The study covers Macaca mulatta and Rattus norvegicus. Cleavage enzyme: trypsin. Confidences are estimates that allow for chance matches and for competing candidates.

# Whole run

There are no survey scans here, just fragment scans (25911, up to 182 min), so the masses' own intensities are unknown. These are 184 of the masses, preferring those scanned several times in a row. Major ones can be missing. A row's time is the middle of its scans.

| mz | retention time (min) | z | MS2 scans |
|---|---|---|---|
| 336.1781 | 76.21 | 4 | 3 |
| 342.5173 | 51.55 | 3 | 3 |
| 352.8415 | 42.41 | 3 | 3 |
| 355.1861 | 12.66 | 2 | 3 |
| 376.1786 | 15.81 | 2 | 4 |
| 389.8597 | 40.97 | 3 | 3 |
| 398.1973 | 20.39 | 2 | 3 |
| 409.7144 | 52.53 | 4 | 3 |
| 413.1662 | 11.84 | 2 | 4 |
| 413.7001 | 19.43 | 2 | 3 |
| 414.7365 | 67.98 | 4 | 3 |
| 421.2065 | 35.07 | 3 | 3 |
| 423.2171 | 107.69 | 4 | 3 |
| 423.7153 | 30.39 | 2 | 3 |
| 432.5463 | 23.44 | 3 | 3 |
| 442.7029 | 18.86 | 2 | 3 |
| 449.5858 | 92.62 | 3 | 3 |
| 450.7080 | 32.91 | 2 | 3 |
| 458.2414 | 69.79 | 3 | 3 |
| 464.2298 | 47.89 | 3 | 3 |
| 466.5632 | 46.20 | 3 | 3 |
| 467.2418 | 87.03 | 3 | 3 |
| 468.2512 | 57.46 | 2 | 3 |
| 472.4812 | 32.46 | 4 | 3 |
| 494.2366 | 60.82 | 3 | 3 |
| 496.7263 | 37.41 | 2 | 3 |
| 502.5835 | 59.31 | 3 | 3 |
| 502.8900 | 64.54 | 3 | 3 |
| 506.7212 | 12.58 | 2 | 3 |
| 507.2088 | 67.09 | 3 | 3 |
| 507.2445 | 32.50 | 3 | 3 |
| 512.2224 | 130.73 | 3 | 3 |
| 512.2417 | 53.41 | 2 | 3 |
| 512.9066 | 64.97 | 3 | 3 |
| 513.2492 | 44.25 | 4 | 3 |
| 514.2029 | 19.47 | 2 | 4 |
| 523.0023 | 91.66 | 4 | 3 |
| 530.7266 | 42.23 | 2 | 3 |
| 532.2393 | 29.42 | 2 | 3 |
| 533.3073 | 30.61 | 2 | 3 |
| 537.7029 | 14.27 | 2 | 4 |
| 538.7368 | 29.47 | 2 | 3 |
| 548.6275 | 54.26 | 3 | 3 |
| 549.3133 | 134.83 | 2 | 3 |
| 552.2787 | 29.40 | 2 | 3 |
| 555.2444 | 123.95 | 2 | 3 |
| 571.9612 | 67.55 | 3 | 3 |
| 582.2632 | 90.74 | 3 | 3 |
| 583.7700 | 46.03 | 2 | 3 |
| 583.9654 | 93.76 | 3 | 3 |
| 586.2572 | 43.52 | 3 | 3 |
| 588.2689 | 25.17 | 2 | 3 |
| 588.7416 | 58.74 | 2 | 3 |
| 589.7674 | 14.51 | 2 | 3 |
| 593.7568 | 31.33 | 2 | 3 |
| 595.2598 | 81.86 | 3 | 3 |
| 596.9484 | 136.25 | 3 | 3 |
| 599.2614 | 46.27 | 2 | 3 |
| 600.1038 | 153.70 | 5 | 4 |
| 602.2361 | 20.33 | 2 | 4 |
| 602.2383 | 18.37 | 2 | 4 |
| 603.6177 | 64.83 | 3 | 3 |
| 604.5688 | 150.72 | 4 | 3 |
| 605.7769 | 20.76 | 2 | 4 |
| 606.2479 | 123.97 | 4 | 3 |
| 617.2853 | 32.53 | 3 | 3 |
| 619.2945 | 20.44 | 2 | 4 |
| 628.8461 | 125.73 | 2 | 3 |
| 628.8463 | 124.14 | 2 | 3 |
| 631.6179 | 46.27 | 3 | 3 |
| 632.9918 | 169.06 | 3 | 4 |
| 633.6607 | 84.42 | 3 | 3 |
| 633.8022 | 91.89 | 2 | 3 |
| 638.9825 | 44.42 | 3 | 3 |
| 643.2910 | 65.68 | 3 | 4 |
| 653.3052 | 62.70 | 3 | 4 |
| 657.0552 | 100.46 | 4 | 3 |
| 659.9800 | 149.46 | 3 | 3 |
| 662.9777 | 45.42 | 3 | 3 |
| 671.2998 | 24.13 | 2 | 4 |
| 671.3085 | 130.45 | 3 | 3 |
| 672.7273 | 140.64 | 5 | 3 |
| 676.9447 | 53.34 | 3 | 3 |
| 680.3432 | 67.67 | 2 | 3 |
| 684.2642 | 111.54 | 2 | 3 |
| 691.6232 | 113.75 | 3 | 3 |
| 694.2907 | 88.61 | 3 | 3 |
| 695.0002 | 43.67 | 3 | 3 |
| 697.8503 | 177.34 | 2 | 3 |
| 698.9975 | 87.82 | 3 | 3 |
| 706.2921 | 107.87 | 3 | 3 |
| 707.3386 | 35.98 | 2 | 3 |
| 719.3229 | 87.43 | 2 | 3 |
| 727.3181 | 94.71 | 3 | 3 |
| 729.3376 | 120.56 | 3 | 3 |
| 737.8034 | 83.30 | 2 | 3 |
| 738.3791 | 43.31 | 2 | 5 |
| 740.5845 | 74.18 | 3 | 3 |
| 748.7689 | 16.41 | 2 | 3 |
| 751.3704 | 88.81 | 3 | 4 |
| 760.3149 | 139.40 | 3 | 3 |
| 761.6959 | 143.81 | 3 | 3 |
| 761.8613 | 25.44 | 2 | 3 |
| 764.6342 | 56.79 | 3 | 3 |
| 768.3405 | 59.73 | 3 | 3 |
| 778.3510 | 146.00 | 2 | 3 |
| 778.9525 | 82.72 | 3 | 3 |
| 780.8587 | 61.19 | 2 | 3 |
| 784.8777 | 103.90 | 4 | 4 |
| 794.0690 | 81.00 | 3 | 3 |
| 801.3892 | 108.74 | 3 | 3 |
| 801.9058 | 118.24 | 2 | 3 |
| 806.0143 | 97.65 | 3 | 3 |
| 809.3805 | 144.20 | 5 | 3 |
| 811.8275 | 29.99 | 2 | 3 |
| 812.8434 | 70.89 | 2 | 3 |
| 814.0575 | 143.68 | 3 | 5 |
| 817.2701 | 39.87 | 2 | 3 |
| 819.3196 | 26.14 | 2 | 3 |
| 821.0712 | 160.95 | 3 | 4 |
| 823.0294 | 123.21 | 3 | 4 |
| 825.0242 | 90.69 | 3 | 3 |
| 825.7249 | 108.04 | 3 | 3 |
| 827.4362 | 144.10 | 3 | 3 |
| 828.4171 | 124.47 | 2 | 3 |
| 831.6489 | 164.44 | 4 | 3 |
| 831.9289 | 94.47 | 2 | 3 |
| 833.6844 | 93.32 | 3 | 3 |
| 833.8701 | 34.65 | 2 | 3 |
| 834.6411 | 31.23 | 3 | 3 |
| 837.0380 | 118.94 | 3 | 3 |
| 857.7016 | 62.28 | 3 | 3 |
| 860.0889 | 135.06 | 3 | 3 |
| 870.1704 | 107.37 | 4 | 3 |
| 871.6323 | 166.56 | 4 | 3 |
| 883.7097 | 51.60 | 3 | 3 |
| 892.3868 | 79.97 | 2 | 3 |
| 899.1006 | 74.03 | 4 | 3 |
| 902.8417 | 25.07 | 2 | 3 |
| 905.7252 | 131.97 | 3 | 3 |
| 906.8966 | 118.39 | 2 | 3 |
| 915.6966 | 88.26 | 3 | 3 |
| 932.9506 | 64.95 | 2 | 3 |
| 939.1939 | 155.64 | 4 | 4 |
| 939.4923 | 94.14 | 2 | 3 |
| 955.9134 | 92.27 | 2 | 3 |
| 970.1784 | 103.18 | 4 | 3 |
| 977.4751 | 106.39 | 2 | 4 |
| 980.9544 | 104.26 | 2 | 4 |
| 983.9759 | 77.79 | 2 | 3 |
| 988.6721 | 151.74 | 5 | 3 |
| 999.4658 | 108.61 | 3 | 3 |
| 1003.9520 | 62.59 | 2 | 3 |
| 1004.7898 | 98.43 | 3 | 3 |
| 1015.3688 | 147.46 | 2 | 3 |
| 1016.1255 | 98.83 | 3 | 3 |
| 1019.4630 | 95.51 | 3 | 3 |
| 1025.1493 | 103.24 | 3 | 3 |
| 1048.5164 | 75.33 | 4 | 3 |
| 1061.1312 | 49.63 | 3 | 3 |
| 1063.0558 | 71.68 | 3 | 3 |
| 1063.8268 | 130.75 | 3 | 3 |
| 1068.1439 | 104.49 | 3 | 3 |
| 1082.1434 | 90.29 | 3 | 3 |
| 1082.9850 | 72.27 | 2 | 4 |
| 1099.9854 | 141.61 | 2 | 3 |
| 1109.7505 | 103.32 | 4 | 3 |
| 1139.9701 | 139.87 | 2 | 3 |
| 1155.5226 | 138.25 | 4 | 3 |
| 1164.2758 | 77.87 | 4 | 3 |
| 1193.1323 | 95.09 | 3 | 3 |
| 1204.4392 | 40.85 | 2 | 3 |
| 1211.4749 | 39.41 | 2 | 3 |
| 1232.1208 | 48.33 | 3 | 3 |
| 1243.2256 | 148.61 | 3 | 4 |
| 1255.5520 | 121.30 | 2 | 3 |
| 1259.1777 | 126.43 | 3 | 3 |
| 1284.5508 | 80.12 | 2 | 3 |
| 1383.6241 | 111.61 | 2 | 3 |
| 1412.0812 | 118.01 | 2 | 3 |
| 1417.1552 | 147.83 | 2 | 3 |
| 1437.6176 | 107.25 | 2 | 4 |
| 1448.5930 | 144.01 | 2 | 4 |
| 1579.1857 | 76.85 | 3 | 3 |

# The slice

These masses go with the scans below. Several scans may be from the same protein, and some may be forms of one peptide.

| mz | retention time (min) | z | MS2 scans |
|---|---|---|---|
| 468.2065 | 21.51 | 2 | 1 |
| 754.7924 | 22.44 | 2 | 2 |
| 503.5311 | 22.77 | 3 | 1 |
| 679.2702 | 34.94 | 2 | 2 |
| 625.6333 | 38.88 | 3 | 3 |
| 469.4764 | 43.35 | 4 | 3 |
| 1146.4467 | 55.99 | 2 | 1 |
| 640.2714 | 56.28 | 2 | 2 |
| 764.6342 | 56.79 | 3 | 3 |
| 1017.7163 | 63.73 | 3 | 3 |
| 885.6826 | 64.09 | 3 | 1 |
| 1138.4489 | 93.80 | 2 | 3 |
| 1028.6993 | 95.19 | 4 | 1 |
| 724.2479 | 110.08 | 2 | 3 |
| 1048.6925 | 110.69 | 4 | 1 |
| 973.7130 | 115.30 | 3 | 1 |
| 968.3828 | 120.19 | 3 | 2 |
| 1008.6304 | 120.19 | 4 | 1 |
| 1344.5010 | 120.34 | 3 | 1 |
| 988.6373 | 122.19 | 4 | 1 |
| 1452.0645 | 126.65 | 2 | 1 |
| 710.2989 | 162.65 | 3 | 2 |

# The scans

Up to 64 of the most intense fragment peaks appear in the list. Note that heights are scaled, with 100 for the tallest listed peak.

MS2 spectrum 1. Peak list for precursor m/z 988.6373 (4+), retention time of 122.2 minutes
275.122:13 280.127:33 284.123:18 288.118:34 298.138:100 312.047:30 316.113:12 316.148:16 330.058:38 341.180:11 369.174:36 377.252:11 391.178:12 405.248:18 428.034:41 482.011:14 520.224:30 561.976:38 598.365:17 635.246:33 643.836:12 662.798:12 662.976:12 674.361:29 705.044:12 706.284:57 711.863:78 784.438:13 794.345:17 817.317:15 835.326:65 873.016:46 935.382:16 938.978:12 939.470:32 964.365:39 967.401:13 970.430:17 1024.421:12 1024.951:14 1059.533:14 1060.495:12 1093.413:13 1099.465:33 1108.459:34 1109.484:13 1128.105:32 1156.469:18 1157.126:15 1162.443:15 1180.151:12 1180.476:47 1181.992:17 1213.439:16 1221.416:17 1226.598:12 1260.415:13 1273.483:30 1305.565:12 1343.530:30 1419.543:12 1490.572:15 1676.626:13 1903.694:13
Possible sequences:
1) ESVASGDDRAEEDMDEAIEKGEAEQS[Phospho]EEEADEEDK (90%)
Assigned peaks: 391.178 -> y3, 520.224 -> y4, 635.246 -> y5, 706.284 -> y6, 835.326 -> y7, 964.365 -> y8, 1093.413 -> y9, 1260.415 -> y10, 316.148 -> b3, 817.317 -> y7-18, 1162.443 -> y10-98, 1419.543 -> y12-98, 1490.572 -> y13-98, 1676.626 -> y15-98, 967.401 -> y17-98^2, 298.138 -> b3-18, 369.174 -> b4-18, 970.430 -> b10-18, 1099.465 -> b11-18, 1343.530 -> b13-18, 316.113 -> internal DEA

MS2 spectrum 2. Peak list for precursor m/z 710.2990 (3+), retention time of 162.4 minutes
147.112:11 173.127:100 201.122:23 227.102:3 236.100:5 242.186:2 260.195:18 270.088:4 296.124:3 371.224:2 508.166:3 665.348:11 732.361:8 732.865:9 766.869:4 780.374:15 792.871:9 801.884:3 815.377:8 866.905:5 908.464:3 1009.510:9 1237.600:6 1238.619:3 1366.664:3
Possible sequences:
1) SLMS[Phospho]S[Phospho]PEDLTKDFEELK (95%)
Assigned peaks: 147.112 -> y1, 260.195 -> y2, 665.348 -> y5, 780.374 -> y6, 908.464 -> y7, 1009.510 -> y8, 1366.664 -> y11, 732.361 -> y12^2, 201.122 -> b2, 242.186 -> y2-18, 371.224 -> y3-18, 766.869 -> y13-98^2, 173.127 -> a2, 227.102 -> internal PE, 732.865 -> y12^2+i

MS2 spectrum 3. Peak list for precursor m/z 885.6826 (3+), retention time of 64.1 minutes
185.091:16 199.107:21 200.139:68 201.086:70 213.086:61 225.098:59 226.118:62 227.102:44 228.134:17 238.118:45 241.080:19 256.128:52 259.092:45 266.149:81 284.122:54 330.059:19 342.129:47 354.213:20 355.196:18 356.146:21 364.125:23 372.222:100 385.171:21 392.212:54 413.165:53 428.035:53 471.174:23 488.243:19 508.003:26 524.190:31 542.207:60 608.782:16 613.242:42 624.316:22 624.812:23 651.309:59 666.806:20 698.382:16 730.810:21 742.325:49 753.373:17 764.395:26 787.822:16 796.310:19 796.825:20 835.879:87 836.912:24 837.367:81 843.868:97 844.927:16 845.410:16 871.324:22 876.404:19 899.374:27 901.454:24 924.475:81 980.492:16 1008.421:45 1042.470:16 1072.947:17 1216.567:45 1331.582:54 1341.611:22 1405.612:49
Possible sequences:
1) AET[Phospho]EEAEEPEEDGEEHIC[Carbamidomethyl]VSASK (99%)
Assigned peaks: 392.212 -> y4, 651.309 -> y6, 764.395 -> y7, 901.454 -> y8, 1216.567 -> y11, 608.782 -> y11^2, 1331.582 -> y12, 730.810 -> y13^2, 843.868 -> y15^2, 1008.421 -> y18^2, 1072.947 -> y19^2, 201.086 -> b2, 899.374 -> y16-18^2, 284.122 -> b3-98, 413.165 -> b4-98, 542.207 -> b5-98, 613.242 -> b6-98, 871.324 -> b8-98, 356.146 -> internal EEP, 471.174 -> internal PEED

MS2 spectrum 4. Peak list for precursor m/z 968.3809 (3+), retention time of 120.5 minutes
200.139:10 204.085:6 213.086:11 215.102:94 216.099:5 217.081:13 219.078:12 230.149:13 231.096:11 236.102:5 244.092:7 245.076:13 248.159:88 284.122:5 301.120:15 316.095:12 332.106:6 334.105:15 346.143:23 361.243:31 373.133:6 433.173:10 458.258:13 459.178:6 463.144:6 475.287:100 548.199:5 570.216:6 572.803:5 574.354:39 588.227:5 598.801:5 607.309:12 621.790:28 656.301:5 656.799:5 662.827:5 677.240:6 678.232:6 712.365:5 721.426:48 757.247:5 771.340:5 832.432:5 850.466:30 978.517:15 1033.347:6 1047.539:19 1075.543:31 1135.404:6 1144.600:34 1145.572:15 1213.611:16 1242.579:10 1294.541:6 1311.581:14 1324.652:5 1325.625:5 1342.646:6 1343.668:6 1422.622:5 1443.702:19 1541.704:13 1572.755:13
Possible sequences:
1) DVMSDETNNEETES[Phospho]PS[Phospho]QEFVNITK (95%)
Assigned peaks: 248.159 -> y2, 361.243 -> y3, 475.287 -> y4, 574.354 -> y5, 721.426 -> y6, 850.466 -> y7, 978.517 -> y8, 1242.579 -> y10, 621.790 -> y10^2, 215.102 -> b2, 346.143 -> b3, 433.173 -> b4, 548.199 -> b5, 677.240 -> b6, 1135.404 -> b10, 230.149 -> y2-18, 458.258 -> y4-17, 1047.539 -> y9-98, 1144.600 -> y10-98, 572.803 -> y10-98^2, 1311.581 -> y11-98, 656.301 -> y11-98^2, 1541.704 -> y13-98, 771.340 -> y13-98^2, 213.086 -> internal ET-18, 216.099 -> internal TN, 217.081 -> internal DE-28, 219.078 -> internal MS, 231.096 -> internal ET, 244.092 -> internal NE, 245.076 -> internal DE, 316.095 -> internal MSD-18, 332.106 -> internal SDE, 334.105 -> internal MSD, 373.133 -> internal NEE, 459.178 -> internal ETNN, 463.144 -> internal MSDE, 656.799 -> y11-98^2+i

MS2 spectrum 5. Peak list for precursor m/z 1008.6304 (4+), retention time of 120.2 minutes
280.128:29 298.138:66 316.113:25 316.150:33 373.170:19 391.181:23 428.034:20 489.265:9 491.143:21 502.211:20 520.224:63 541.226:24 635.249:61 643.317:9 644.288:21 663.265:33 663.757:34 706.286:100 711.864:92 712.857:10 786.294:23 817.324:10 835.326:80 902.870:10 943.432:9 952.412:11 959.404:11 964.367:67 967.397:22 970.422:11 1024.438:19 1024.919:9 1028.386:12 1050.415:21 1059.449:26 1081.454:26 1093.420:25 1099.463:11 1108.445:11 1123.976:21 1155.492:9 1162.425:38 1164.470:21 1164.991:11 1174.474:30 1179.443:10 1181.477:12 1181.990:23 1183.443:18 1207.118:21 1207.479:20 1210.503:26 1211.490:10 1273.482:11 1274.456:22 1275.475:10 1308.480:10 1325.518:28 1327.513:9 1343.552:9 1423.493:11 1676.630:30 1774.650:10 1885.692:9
Relative to scan 1, the neutral mass is about 79.97 Da heavier. Recurring here: scan 1's b3, y3, y4, y5, y6, y7, y8 and y9.
Possible sequences:
1) ESVAS[Phospho]GDDRAEEDMDEAIEKGEAEQS[Phospho]EEEADEEDK (80%)
2) ES[Phospho]VASGDDRAEEDMDEAIEKGEAEQS[Phospho]EEEADEEDK (15%)
These differ only in where the modification sits.
Assigned peaks (first sequence): 391.181 -> y3, 520.224 -> y4, 635.249 -> y5, 706.286 -> y6, 835.326 -> y7, 964.367 -> y8, 1093.420 -> y9, 1774.650 -> y15, 1108.445 -> y19^2, 316.150 -> b3, 663.757 -> b12^2, 1885.692 -> b33^2, 373.170 -> y3-18, 502.211 -> y4-18, 817.324 -> y7-18, 1162.425 -> y10-98, 1676.630 -> y15-98, 902.870 -> y16-98^2, 967.397 -> y17-98^2, 1059.449 -> y19-98^2, 1123.976 -> y20-98^2, 1164.470 -> y20-17^2, 1181.477 -> y21-98^2, 298.138 -> b3-18, 970.422 -> b10-98, 1099.463 -> b11-98, 1179.443 -> b11-18, 1308.480 -> b12-18, 1343.552 -> b13-98, 1423.493 -> b13-18, 316.113 -> internal DEA, 491.143 -> internal EDMD

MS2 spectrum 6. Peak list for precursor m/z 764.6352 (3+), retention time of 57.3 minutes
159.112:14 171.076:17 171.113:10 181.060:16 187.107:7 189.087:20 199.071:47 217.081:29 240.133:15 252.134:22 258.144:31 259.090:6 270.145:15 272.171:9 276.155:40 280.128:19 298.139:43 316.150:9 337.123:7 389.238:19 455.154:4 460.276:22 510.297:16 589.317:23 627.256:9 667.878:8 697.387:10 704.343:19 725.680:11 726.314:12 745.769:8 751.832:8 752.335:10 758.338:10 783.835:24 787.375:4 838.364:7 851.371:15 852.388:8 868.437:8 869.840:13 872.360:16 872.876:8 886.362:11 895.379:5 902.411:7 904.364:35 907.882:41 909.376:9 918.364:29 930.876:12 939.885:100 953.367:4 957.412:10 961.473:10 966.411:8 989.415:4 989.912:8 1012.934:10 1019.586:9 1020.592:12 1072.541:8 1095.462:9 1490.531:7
Possible sequences:
1) ESVAS[Phospho]GDDRAEEDM[Oxidation]DEALEK (50%)
2) ESVAS[Phospho]GDDRAEEDM[Oxidation]DEAIEK (50%)
The I/L forms fit the peaks equally well.
Assigned peaks (first sequence): 276.155 -> y2, 389.238 -> y3, 460.276 -> y4, 589.317 -> y5, 704.343 -> y6, 851.371 -> y7, 966.411 -> y8, 1095.462 -> y9, 726.314 -> y12^2, 783.835 -> y13^2, 869.840 -> y15^2, 953.367 -> y16^2, 217.081 -> b2, 316.150 -> b3, 258.144 -> y2-18, 902.411 -> y8-64, 751.832 -> y13-64^2, 904.364 -> y16-98^2, 939.885 -> y17-98^2, 989.415 -> y18-98^2, 199.071 -> b2-18, 298.139 -> b3-18, 189.087 -> a2, 159.112 -> internal SV-28, 171.113 -> internal VA, 187.107 -> internal SV, 259.090 -> internal EE, 752.335 -> y13-64^2+i, 989.912 -> y18-98^2+i

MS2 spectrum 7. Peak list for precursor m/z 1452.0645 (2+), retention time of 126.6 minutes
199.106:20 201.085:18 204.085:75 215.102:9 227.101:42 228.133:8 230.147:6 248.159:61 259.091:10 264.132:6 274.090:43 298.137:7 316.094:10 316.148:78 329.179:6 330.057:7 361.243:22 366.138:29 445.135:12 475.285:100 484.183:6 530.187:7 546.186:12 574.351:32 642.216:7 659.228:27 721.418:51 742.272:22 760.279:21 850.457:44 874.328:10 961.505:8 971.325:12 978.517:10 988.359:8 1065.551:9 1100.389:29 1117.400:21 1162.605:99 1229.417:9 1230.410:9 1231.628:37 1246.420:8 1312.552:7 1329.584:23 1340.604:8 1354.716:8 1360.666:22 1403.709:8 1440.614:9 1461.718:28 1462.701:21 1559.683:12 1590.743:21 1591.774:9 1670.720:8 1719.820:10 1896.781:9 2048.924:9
The same neutral mass as scan 4, in a different charge state, but 6 min later. A modification may sit on another residue here, which would move the fragments between the two sites. Shared peaks include that scan's b2, y2, y3, y4, y5, y6, y7 and y8.
Possible sequences:
1) DVMS[Phospho]DETNNEETES[Phospho]PSQEFVNITK (90%)
2) DVMSDET[Phospho]NNEETES[Phospho]PSQEFVNITK (10%)
These differ only in where the modification sits.
Assigned peaks (first sequence): 248.159 -> y2, 361.243 -> y3, 475.285 -> y4, 574.351 -> y5, 721.418 -> y6, 850.457 -> y7, 978.517 -> y8, 1065.551 -> y9, 1162.605 -> y10, 1329.584 -> y11, 1559.683 -> y13, 215.102 -> b2, 230.147 -> y2-18, 1231.628 -> y11-98, 1360.666 -> y12-98, 1440.614 -> y12-18, 1461.718 -> y13-98, 1590.743 -> y14-98, 1670.720 -> y14-18, 2048.924 -> y18-98, 530.187 -> b5-98, 659.228 -> b6-98, 760.279 -> b7-98, 874.328 -> b8-98, 988.359 -> b9-98, 1117.400 -> b10-98, 228.133 -> internal NI, 259.091 -> internal EE, 329.179 -> internal NIT

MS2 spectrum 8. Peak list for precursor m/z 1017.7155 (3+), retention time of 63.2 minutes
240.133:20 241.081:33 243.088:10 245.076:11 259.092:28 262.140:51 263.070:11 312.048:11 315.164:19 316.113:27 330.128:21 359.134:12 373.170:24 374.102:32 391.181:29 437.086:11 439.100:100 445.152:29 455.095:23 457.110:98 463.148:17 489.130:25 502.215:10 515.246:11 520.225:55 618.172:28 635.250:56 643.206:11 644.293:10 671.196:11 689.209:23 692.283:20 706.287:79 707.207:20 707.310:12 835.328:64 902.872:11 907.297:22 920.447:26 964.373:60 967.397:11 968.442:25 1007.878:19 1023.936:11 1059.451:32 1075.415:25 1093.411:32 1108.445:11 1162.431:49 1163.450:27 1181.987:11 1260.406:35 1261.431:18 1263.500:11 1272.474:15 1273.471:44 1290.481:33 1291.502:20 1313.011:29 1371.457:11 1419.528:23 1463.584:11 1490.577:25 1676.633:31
Against scan 1, this peptide measures about 900.40 Da lighter. Recurring here: scan 1's y3, y4, y5, y6, y7, y8, y9 and y10.
Possible sequences:
1) AEEDM[Oxidation]DEAIEKGEAEQS[Phospho]EEEADEEDK (99%)
Assigned peaks: 262.140 -> y2, 391.181 -> y3, 520.225 -> y4, 635.250 -> y5, 706.287 -> y6, 835.328 -> y7, 964.373 -> y8, 1093.411 -> y9, 1260.406 -> y10, 1108.445 -> y19^2, 330.128 -> b3, 445.152 -> b4, 707.207 -> b6, 907.297 -> b8, 1463.584 -> b13, 373.170 -> y3-18, 502.215 -> y4-18, 1075.415 -> y9-18, 1162.431 -> y10-98, 1290.481 -> y11-98, 1371.457 -> y11-17, 1419.528 -> y12-98, 1676.633 -> y15-98, 902.872 -> y16-98^2, 967.397 -> y17-98^2, 1007.878 -> y17-17^2, 1023.936 -> y18-98^2, 1059.451 -> y19-98^2, 689.209 -> b6-18, 241.081 -> internal EE-18, 245.076 -> internal ED, 259.092 -> internal EE, 263.070 -> internal DM[Oxidation], 315.164 -> internal EKG, 316.113 -> internal DEA, 463.148 -> internal M[Oxidation]DEA

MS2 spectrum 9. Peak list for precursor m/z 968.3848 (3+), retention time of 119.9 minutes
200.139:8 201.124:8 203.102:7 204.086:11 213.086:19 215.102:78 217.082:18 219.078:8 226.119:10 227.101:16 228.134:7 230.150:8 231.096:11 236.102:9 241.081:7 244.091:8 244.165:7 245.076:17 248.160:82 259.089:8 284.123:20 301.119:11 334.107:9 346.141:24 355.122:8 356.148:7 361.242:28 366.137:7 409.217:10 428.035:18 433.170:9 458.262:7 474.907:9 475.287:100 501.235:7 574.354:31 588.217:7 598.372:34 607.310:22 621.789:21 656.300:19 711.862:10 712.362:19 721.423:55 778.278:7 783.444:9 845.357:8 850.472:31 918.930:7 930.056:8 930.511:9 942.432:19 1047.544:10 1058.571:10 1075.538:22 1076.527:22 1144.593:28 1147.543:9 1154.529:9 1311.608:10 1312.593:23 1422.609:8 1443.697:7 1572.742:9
The same precursor as scan 4. Recurring here: scan 4's b4, y2, y3, y4, y5, y6, y7 and y10^2.
Possible sequences:
1) DVMSDETNNEETES[Phospho]PS[Phospho]QEFVNITK (90%)
Assigned peaks: 248.160 -> y2, 361.242 -> y3, 475.287 -> y4, 574.354 -> y5, 721.423 -> y6, 850.472 -> y7, 621.789 -> y10^2, 215.102 -> b2, 346.141 -> b3, 433.170 -> b4, 778.278 -> b7, 230.150 -> y2-18, 458.262 -> y4-17, 1047.544 -> y9-98, 1144.593 -> y10-98, 1311.608 -> y11-98, 656.300 -> y11-98^2, 200.139 -> internal NI-28, 203.102 -> internal ET-28, 213.086 -> internal ET-18, 217.082 -> internal DE-28, 219.078 -> internal MS, 228.134 -> internal NI, 231.096 -> internal ET, 241.081 -> internal EE-18, 244.091 -> internal NE, 245.076 -> internal DE, 259.089 -> internal EE, 334.107 -> internal MSD

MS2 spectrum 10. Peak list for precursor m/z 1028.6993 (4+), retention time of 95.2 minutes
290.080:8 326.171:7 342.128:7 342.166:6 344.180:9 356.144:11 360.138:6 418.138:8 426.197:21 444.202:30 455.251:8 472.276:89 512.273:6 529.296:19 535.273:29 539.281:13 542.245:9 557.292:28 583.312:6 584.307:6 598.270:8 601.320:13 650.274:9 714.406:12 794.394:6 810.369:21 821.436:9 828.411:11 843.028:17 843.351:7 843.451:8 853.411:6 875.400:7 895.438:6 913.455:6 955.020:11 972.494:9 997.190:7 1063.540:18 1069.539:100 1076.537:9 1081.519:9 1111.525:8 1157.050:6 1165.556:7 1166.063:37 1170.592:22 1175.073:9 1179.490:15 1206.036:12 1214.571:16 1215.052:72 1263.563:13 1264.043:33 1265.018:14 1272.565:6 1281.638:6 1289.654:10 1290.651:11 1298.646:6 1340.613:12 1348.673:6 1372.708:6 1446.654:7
Possible sequences:
1) ETEVTKGPAES[Phospho]PDEGITTTEGEGEC[Carbamidomethyl]EQTPEELEPVEK (70%)
2) ETEVTKGPAESPDEGIT[Phospho]TTEGEGEC[Carbamidomethyl]EQTPEELEPVEK (5%)
3) ETEVTKGPAESPDEGITT[Phospho]TEGEGEC[Carbamidomethyl]EQTPEELEPVEK (5%)
4) ETEVTKGPAESPDEGITTT[Phospho]EGEGEC[Carbamidomethyl]EQTPEELEPVEK (5%)
5) another sequence or form (15%)
These differ only in where the modification sits.
Assigned peaks (first sequence): 472.276 -> y4, 601.320 -> y5, 714.406 -> y6, 843.451 -> y7, 972.494 -> y8, 1069.539 -> y9, 535.273 -> y9^2, 1170.592 -> y10, 1298.646 -> y11, 360.138 -> b3, 913.455 -> b9, 455.251 -> y4-17, 583.312 -> y5-18, 1281.638 -> y11-17, 1272.565 -> y23-18^2, 342.128 -> b3-18, 542.245 -> b5-18, 895.438 -> b9-18, 1111.525 -> b11-98, 326.171 -> internal EPV, 356.144 -> internal PEE, 418.138 -> internal C[Carbamidomethyl]EQ, 598.270 -> internal PEELE

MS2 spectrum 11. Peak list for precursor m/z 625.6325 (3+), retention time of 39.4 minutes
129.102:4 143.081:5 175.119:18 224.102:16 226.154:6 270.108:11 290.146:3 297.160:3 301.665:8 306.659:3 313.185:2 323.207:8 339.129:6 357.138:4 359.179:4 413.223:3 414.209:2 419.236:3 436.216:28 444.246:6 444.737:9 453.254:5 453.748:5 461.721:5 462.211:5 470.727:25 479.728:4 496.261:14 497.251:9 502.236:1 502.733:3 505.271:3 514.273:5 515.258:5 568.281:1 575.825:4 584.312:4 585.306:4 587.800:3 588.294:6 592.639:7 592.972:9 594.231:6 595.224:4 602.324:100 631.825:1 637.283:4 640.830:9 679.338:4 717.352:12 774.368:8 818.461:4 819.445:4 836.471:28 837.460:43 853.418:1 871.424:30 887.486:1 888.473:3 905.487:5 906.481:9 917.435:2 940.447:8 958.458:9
Possible sequences: unknown

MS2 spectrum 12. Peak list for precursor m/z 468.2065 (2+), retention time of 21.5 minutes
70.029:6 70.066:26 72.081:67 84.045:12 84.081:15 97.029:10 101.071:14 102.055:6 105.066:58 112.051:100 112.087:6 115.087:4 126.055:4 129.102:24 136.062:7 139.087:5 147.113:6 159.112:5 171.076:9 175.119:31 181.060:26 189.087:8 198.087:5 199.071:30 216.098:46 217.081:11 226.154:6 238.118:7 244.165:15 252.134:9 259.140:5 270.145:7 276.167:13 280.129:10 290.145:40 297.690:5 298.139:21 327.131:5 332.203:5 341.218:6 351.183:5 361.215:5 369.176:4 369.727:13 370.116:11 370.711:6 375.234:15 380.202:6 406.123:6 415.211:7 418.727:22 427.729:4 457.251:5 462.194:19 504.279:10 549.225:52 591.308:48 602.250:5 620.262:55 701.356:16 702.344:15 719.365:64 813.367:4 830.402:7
Possible sequences:
1) ESVASGDDR (99%)
Assigned peaks: 175.119 -> y1, 290.145 -> y2, 462.194 -> y4, 549.225 -> y5, 620.262 -> y6, 217.081 -> b2, 602.250 -> y6-18, 199.071 -> b2-18, 298.139 -> b3-18, 369.176 -> b4-18, 102.055 -> a1, 189.087 -> a2, 72.081 -> immonium V, 84.045 -> immonium E-18, 112.087 -> immonium R-17
Probable second peptide in the scan: SQQSEVTR [z=2] - 216.098 -> b2, 276.167 -> y2, 375.234 -> y3, 504.279 -> y4, 591.308 -> y5, 719.365 -> y6

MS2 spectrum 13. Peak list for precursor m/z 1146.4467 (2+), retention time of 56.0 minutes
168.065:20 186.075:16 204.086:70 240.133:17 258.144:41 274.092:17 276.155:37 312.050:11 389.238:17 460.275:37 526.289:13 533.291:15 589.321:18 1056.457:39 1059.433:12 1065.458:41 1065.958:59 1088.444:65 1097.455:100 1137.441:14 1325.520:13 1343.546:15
Possible sequences:
1) ES[Phospho]VASGDDRAEEDM[Oxidation]DEALEK (35%)
2) ES[Phospho]VASGDDRAEEDM[Oxidation]DEAIEK (35%)
3) ESVAS[Phospho]GDDRAEEDM[Oxidation]DEALEK (20%)
Assigned peaks (first sequence): 276.155 -> y2, 389.238 -> y3, 460.275 -> y4, 589.321 -> y5, 258.144 -> y2-18, 1343.546 -> b13-98, 1097.455 -> precursor-98^2, 1137.441 -> precursor-18^2

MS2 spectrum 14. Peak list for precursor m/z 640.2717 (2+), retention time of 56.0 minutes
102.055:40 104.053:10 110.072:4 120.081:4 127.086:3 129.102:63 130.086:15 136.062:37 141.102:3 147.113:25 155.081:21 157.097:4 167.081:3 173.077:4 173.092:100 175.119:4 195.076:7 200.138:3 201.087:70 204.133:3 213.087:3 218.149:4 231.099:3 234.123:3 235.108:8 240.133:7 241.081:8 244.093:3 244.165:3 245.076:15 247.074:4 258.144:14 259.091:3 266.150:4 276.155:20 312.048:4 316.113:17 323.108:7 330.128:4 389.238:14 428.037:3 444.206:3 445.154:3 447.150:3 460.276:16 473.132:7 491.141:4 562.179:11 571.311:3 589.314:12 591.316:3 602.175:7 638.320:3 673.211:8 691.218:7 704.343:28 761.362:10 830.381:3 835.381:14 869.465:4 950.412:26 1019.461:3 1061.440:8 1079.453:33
Possible sequences:
1) AEEDMDEALEK (50%)
2) AEEDMDEAIEK (50%)
The I/L forms fit the peaks equally well.
Assigned peaks (first sequence): 147.113 -> y1, 276.155 -> y2, 389.238 -> y3, 460.276 -> y4, 589.314 -> y5, 704.343 -> y6, 835.381 -> y7, 950.412 -> y8, 1079.453 -> y9, 201.087 -> b2, 330.128 -> b3, 445.154 -> b4, 691.218 -> b6, 129.102 -> y1-18, 130.086 -> y1-17, 258.144 -> y2-18, 571.311 -> y5-18, 1061.440 -> y9-18, 673.211 -> b6-18, 173.092 -> a2, 231.099 -> internal EE-28, 241.081 -> internal EE-18, 245.076 -> internal ED, 247.074 -> internal DM, 259.091 -> internal EE, 316.113 -> internal DEA, 447.150 -> internal MDEA, 491.141 -> internal EDMD, 102.055 -> immonium E, 104.053 -> immonium M

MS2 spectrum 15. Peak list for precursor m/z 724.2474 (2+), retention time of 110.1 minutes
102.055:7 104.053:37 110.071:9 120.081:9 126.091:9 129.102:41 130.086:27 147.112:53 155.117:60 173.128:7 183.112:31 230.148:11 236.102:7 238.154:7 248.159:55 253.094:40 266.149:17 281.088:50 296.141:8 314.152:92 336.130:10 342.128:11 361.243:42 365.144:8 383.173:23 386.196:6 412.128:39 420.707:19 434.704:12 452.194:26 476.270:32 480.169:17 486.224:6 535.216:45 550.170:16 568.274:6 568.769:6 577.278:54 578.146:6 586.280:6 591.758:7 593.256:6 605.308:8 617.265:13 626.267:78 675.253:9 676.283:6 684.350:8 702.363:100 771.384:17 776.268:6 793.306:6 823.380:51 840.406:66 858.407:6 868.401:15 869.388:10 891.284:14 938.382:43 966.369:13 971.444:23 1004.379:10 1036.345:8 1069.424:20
Possible sequences:
1) S[Phospho]LMS[Phospho]S[Phospho]PEDLTK (98%)
Assigned peaks: 147.112 -> y1, 248.159 -> y2, 361.243 -> y3, 476.270 -> y4, 605.308 -> y5, 702.363 -> y6, 281.088 -> b2, 412.128 -> b3, 129.102 -> y1-18, 130.086 -> y1-17, 230.148 -> y2-18, 684.350 -> y6-18, 771.384 -> y7-98, 386.196 -> y7-98^2, 938.382 -> y8-98, 1069.424 -> y9-98, 535.216 -> y9-98^2, 591.758 -> y10-98^2, 183.112 -> b2-98, 314.152 -> b3-98, 253.094 -> a2, 675.253 -> precursor-98^2, 342.128 -> internal PED, 102.055 -> immonium E, 104.053 -> immonium M

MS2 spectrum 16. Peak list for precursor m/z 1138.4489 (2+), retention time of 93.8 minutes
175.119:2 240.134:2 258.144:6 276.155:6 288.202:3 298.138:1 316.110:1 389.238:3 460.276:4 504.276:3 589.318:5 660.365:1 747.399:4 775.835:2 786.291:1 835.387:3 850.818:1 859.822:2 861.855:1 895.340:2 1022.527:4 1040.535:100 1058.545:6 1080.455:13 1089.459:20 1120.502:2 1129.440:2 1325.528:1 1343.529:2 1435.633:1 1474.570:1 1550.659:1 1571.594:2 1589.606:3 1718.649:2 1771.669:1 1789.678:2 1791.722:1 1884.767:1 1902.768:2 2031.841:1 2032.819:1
Possible sequences:
1) ESVAS[Phospho]GDDRAEEDMDEALEK (35%)
2) ESVAS[Phospho]GDDRAEEDMDEAIEK (35%)
3) ES[Phospho]VASGDDRAEEDMDEALEK (25%)
Assigned peaks (first sequence): 276.155 -> y2, 389.238 -> y3, 460.276 -> y4, 589.318 -> y5, 835.387 -> y7, 1435.633 -> y12, 1550.659 -> y13, 775.835 -> y13^2, 861.855 -> y15^2, 258.144 -> y2-18, 1791.722 -> y16-98, 298.138 -> b3-18, 1343.529 -> b13-98, 1474.570 -> b14-98, 1589.606 -> b15-98, 1718.649 -> b16-98, 859.822 -> b16-98^2, 1789.678 -> b17-98, 895.340 -> b17-98^2, 1902.768 -> b18-98, 1089.459 -> precursor-98^2, 1129.440 -> precursor-18^2, 316.110 -> internal DEA

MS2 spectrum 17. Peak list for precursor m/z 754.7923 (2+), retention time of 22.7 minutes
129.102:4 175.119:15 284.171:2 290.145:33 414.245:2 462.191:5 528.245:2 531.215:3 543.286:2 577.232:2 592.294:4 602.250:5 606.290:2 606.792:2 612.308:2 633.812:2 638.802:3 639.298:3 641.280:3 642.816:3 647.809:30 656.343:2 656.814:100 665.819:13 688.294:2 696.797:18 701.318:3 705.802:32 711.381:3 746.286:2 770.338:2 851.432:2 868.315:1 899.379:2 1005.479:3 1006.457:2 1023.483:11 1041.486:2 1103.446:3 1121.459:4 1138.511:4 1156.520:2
Against scan 12, this peptide measures about 573.17 Da heavier. Recurring here: that scan's y1, y2 and y4.
Possible sequences:
1) EKRES[Phospho]VAS[Phospho]GDDR (99%)
Assigned peaks: 175.119 -> y1, 290.145 -> y2, 462.191 -> y4, 414.245 -> b3, 543.286 -> b4, 531.215 -> y5-98, 602.250 -> y6-98, 701.318 -> y7-98, 868.315 -> y8-98, 577.232 -> y10-98^2, 641.280 -> y11-98^2, 612.308 -> b5-98, 711.381 -> b6-98, 1121.459 -> b10-98, 705.802 -> precursor-98^2

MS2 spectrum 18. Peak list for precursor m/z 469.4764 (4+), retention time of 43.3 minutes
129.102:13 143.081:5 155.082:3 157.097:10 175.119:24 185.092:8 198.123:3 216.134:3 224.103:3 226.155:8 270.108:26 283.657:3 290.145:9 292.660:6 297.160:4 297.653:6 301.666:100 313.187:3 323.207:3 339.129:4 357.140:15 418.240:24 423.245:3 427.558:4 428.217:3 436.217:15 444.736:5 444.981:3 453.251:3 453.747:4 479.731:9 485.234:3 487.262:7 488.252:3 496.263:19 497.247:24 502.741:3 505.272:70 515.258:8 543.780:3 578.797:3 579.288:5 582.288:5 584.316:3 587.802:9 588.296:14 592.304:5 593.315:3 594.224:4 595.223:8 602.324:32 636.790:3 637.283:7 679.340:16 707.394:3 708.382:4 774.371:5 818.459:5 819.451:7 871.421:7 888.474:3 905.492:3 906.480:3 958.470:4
Possible sequences: unassigned

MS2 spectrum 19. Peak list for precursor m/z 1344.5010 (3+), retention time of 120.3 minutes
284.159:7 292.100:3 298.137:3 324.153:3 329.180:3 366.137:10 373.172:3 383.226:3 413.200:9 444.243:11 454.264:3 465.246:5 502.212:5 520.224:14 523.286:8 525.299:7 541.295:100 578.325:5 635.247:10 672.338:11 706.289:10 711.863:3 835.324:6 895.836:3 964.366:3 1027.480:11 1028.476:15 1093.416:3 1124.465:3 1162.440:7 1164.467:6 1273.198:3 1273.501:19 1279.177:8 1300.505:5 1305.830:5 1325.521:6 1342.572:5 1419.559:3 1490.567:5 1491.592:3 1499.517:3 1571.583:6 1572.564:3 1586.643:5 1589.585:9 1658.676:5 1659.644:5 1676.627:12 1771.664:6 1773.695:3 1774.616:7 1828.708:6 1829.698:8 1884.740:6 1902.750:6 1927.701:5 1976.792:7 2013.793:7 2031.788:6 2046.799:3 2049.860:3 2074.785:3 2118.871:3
Possible sequences:
1) ES[Phospho]VASGDDRAEEDMDEAIEKGEAEQS[Phospho]EEEADEEDK (45%)
2) ESVAS[Phospho]GDDRAEEDMDEAIEKGEAEQS[Phospho]EEEADEEDK (45%)
These differ only in where the modification sits.
Assigned peaks (first sequence): 520.224 -> y4, 635.247 -> y5, 706.289 -> y6, 835.324 -> y7, 964.366 -> y8, 1093.416 -> y9, 1774.616 -> y15, 1902.750 -> y16, 2031.788 -> y17, 1572.564 -> b14, 373.172 -> y3-18, 502.212 -> y4-18, 1162.440 -> y10-98, 1419.559 -> y12-98, 1499.517 -> y12-18, 1490.567 -> y13-98, 1676.627 -> y15-98, 1164.467 -> y20-17^2, 298.137 -> b3-98, 1589.585 -> b15-98

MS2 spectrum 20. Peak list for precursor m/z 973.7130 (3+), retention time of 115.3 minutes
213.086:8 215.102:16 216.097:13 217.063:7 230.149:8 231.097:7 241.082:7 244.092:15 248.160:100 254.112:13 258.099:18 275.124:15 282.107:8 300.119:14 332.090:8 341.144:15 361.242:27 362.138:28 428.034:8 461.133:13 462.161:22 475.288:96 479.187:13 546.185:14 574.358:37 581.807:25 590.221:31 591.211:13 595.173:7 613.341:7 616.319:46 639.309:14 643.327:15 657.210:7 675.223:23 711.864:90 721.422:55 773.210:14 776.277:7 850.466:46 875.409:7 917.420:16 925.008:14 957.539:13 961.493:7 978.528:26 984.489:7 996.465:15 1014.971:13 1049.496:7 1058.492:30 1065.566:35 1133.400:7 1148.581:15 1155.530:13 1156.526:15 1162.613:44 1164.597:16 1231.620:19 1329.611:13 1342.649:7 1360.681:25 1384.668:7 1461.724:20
Compared with scan 9, this peptide measures about 15.98 Da heavier. The peaks in common include that scan's b2, y2, y3, y4, y5, y6 and y7.
Possible sequences:
1) DVM[Oxidation]S[Phospho]DETNNEETES[Phospho]PSQEFVNITK (95%)
Assigned peaks: 248.160 -> y2, 361.242 -> y3, 475.288 -> y4, 574.358 -> y5, 721.422 -> y6, 850.466 -> y7, 978.528 -> y8, 1065.566 -> y9, 1162.613 -> y10, 581.807 -> y10^2, 1329.611 -> y11, 215.102 -> b2, 362.138 -> b3, 773.210 -> b6, 230.149 -> y2-18, 961.493 -> y8-17, 1231.620 -> y11-98, 616.319 -> y11-98^2, 1360.681 -> y12-98, 1461.724 -> y13-98, 917.420 -> y16-98^2, 546.185 -> b5-98, 675.223 -> b6-98, 776.277 -> b7-98, 1133.400 -> b10-98, 213.086 -> internal ET-18, 216.097 -> internal TN, 231.097 -> internal ET, 244.092 -> internal NE

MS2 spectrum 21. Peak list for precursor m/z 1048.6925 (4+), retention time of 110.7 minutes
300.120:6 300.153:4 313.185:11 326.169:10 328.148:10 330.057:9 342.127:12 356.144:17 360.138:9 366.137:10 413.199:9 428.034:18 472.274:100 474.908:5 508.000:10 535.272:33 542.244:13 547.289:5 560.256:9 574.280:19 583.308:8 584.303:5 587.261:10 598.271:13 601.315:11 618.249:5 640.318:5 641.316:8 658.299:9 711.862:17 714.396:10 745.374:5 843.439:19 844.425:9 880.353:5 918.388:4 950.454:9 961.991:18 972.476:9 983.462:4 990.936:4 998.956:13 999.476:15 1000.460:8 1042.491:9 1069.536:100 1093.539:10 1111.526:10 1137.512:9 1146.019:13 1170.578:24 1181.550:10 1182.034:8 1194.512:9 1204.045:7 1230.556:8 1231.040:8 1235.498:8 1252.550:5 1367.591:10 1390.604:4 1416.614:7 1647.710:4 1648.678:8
Possible sequences:
1) ETEVTKGPAES[Phospho]PDEGIT[Phospho]TTEGEGEC[Carbamidomethyl]EQTPEELEPVEK (30%)
2) ETEVTKGPAES[Phospho]PDEGITT[Phospho]TEGEGEC[Carbamidomethyl]EQTPEELEPVEK (25%)
3) ETEVTKGPAES[Phospho]PDEGITTT[Phospho]EGEGEC[Carbamidomethyl]EQTPEELEPVEK (25%)
4) another sequence or form (20%)
These differ only in where the modification sits.
Assigned peaks (first sequence): 472.274 -> y4, 601.315 -> y5, 714.396 -> y6, 843.439 -> y7, 972.476 -> y8, 1069.536 -> y9, 535.272 -> y9^2, 1170.578 -> y10, 1146.019 -> y20^2, 360.138 -> b3, 560.256 -> b5, 745.374 -> b7, 1042.491 -> b10, 583.308 -> y5-18, 584.303 -> y5-17, 641.316 -> y11-17^2, 342.127 -> b3-18, 542.244 -> b5-18, 413.199 -> b8-17^2, 1111.526 -> b11-98, 300.153 -> internal EGI, 326.169 -> internal EPV, 328.148 -> internal TPE, 356.144 -> internal PEE, 598.271 -> internal PEELE

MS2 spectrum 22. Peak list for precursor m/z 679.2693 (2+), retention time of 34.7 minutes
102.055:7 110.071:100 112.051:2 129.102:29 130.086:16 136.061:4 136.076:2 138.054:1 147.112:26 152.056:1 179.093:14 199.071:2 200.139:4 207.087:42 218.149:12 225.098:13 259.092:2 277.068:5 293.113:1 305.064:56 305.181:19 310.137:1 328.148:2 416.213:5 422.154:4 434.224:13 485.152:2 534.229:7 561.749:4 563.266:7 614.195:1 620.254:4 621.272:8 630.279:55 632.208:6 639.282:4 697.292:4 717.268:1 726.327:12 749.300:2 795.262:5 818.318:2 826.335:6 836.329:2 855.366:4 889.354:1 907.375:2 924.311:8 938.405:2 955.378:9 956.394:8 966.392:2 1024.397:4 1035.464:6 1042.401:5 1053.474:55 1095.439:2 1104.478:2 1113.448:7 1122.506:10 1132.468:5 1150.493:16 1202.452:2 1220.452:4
Possible sequences:
1) HS[Phospho]PTEYEESAK (99%)
Assigned peaks: 147.112 -> y1, 218.149 -> y2, 305.181 -> y3, 434.224 -> y4, 563.266 -> y5, 726.327 -> y6, 855.366 -> y7, 1053.474 -> y9, 305.064 -> b2, 632.208 -> b5, 795.262 -> b6, 924.311 -> b7, 129.102 -> y1-18, 130.086 -> y1-17, 200.139 -> y2-18, 416.213 -> y4-18, 938.405 -> y8-18, 1035.464 -> y9-18, 1202.452 -> y10-18, 561.749 -> y10-98^2, 207.087 -> b2-98, 485.152 -> b4-18, 534.229 -> b5-98, 614.195 -> b5-18, 697.292 -> b6-98, 826.335 -> b7-98, 955.378 -> b8-98, 1042.401 -> b9-98, 1113.448 -> b10-98, 277.068 -> a2, 630.279 -> precursor-98^2, 259.092 -> internal EE, 293.113 -> internal EY, 310.137 -> internal PTE-18, 328.148 -> internal PTE, 422.154 -> internal EYE, 620.254 -> internal PTEYE, 749.300 -> internal PTEYEE, 102.055 -> immonium E, 110.071 -> immonium H, 136.076 -> immonium Y

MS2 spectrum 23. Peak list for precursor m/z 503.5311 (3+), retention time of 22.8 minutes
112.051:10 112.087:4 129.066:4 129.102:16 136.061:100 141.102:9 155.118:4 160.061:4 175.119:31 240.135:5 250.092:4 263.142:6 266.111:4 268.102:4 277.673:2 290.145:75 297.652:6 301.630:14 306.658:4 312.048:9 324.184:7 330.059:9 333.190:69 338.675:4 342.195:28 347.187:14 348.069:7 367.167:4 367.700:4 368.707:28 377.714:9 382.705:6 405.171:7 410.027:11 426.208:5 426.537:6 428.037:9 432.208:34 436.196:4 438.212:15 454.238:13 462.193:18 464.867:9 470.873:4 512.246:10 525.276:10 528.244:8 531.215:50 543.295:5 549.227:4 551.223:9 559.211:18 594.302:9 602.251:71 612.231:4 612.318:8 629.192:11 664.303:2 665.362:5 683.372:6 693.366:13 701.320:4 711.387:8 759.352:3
The same neutral mass as scan 17, in a different charge state and at about the same time. Shared peaks include scan 17's y1, y2 and y4.
Possible sequences:
1) EKRES[Phospho]VAS[Phospho]GDDR (99%)
Assigned peaks: 175.119 -> y1, 290.145 -> y2, 405.171 -> y3, 462.193 -> y4, 629.192 -> y5, 531.215 -> y5-98, 266.111 -> y5-98^2, 602.251 -> y6-98, 301.630 -> y6-98^2, 701.320 -> y7-98, 240.135 -> b2-18, 525.276 -> b4-18, 263.142 -> b4-18^2, 306.658 -> b5-98^2, 470.873 -> precursor-98^3, 112.087 -> immonium R-17

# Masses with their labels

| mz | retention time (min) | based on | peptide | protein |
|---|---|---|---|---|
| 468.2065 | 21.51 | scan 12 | ESVASGDDR | Microtubule-associated protein 1B (G7MU92) |
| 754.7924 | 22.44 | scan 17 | EKRES[Phospho]VAS[Phospho]GDDR | Microtubule-associated protein 1B (G7MU92) |
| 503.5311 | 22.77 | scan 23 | EKRES[Phospho]VAS[Phospho]GDDR | Microtubule-associated protein 1B (G7MU92) |
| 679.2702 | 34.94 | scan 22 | HS[Phospho]PTEYEESAK | Microtubule-associated protein 1B (G7MU92) |
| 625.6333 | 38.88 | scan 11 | unknown | - |
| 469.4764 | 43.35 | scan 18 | unknown | - |
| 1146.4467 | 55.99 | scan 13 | ES[Phospho]VASGDDRAEEDM[Oxidation]DEALEK (site uncertain) | Microtubule-associated protein 1B (G7MU92) |
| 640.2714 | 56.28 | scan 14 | AEEDMDEALEK (I or L uncertain) | Microtubule-associated protein 1B (G7MU92) |
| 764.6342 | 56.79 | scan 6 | ESVAS[Phospho]GDDRAEEDM[Oxidation]DEALEK (I or L uncertain) | Microtubule-associated protein 1B (G7MU92) |
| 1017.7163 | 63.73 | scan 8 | AEEDM[Oxidation]DEAIEKGEAEQS[Phospho]EEEADEEDK | Microtubule-associated protein 1B (G7MU92) |
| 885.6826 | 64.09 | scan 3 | AET[Phospho]EEAEEPEEDGEEHIC[Carbamidomethyl]VSASK | Microtubule-associated protein 1B (G7MU92) |
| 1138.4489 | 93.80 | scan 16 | ESVAS[Phospho]GDDRAEEDMDEALEK (site uncertain) | Microtubule-associated protein 1B (G7MU92) |
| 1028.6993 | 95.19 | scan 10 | ETEVTKGPAES[Phospho]PDEGITTTEGEGEC[Carbamidomethyl]EQTPEELEPVEK (site uncertain) | Microtubule-associated protein 1B (G7MU92) |
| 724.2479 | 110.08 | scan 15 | S[Phospho]LMS[Phospho]S[Phospho]PEDLTK | Microtubule-associated protein 1B (G7MU92) |
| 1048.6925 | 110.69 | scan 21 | ETEVTKGPAES[Phospho]PDEGIT[Phospho]TTEGEGEC[Carbamidomethyl]EQTPEELEPVEK (site uncertain) | Microtubule-associated protein 1B (G7MU92) |
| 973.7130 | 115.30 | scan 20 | DVM[Oxidation]S[Phospho]DETNNEETES[Phospho]PSQEFVNITK | Microtubule-associated protein 1B (G7MU92) |
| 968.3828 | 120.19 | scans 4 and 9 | DVMSDETNNEETES[Phospho]PS[Phospho]QEFVNITK | Microtubule-associated protein 1B (G7MU92) |
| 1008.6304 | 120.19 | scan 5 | ESVAS[Phospho]GDDRAEEDMDEAIEKGEAEQS[Phospho]EEEADEEDK (site uncertain) | Microtubule-associated protein 1B (G7MU92) |
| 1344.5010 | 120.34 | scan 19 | ES[Phospho]VASGDDRAEEDMDEAIEKGEAEQS[Phospho]EEEADEEDK (site uncertain) | Microtubule-associated protein 1B (G7MU92) |
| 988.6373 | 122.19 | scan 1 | ESVASGDDRAEEDMDEAIEKGEAEQS[Phospho]EEEADEEDK | Microtubule-associated protein 1B (G7MU92) |
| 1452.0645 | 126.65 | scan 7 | DVMS[Phospho]DETNNEETES[Phospho]PSQEFVNITK (site uncertain) | Microtubule-associated protein 1B (G7MU92) |
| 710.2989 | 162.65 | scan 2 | SLMS[Phospho]S[Phospho]PEDLTKDFEELK | Microtubule-associated protein 1B (G7MU92) |

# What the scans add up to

- Scans 1, 2, 3, 4, 5, 6, 7, 8, 9, 10, 12, 13, 14, 15, 16, 17, 19, 20, 21, 22 and 23: 12 peptides of Microtubule-associated protein 1B (EGK_16567, G7MU92). These scans cover residues 828-844, 881-917, 946-979, 988-1025 and 1141-1164 of its 2468 residues.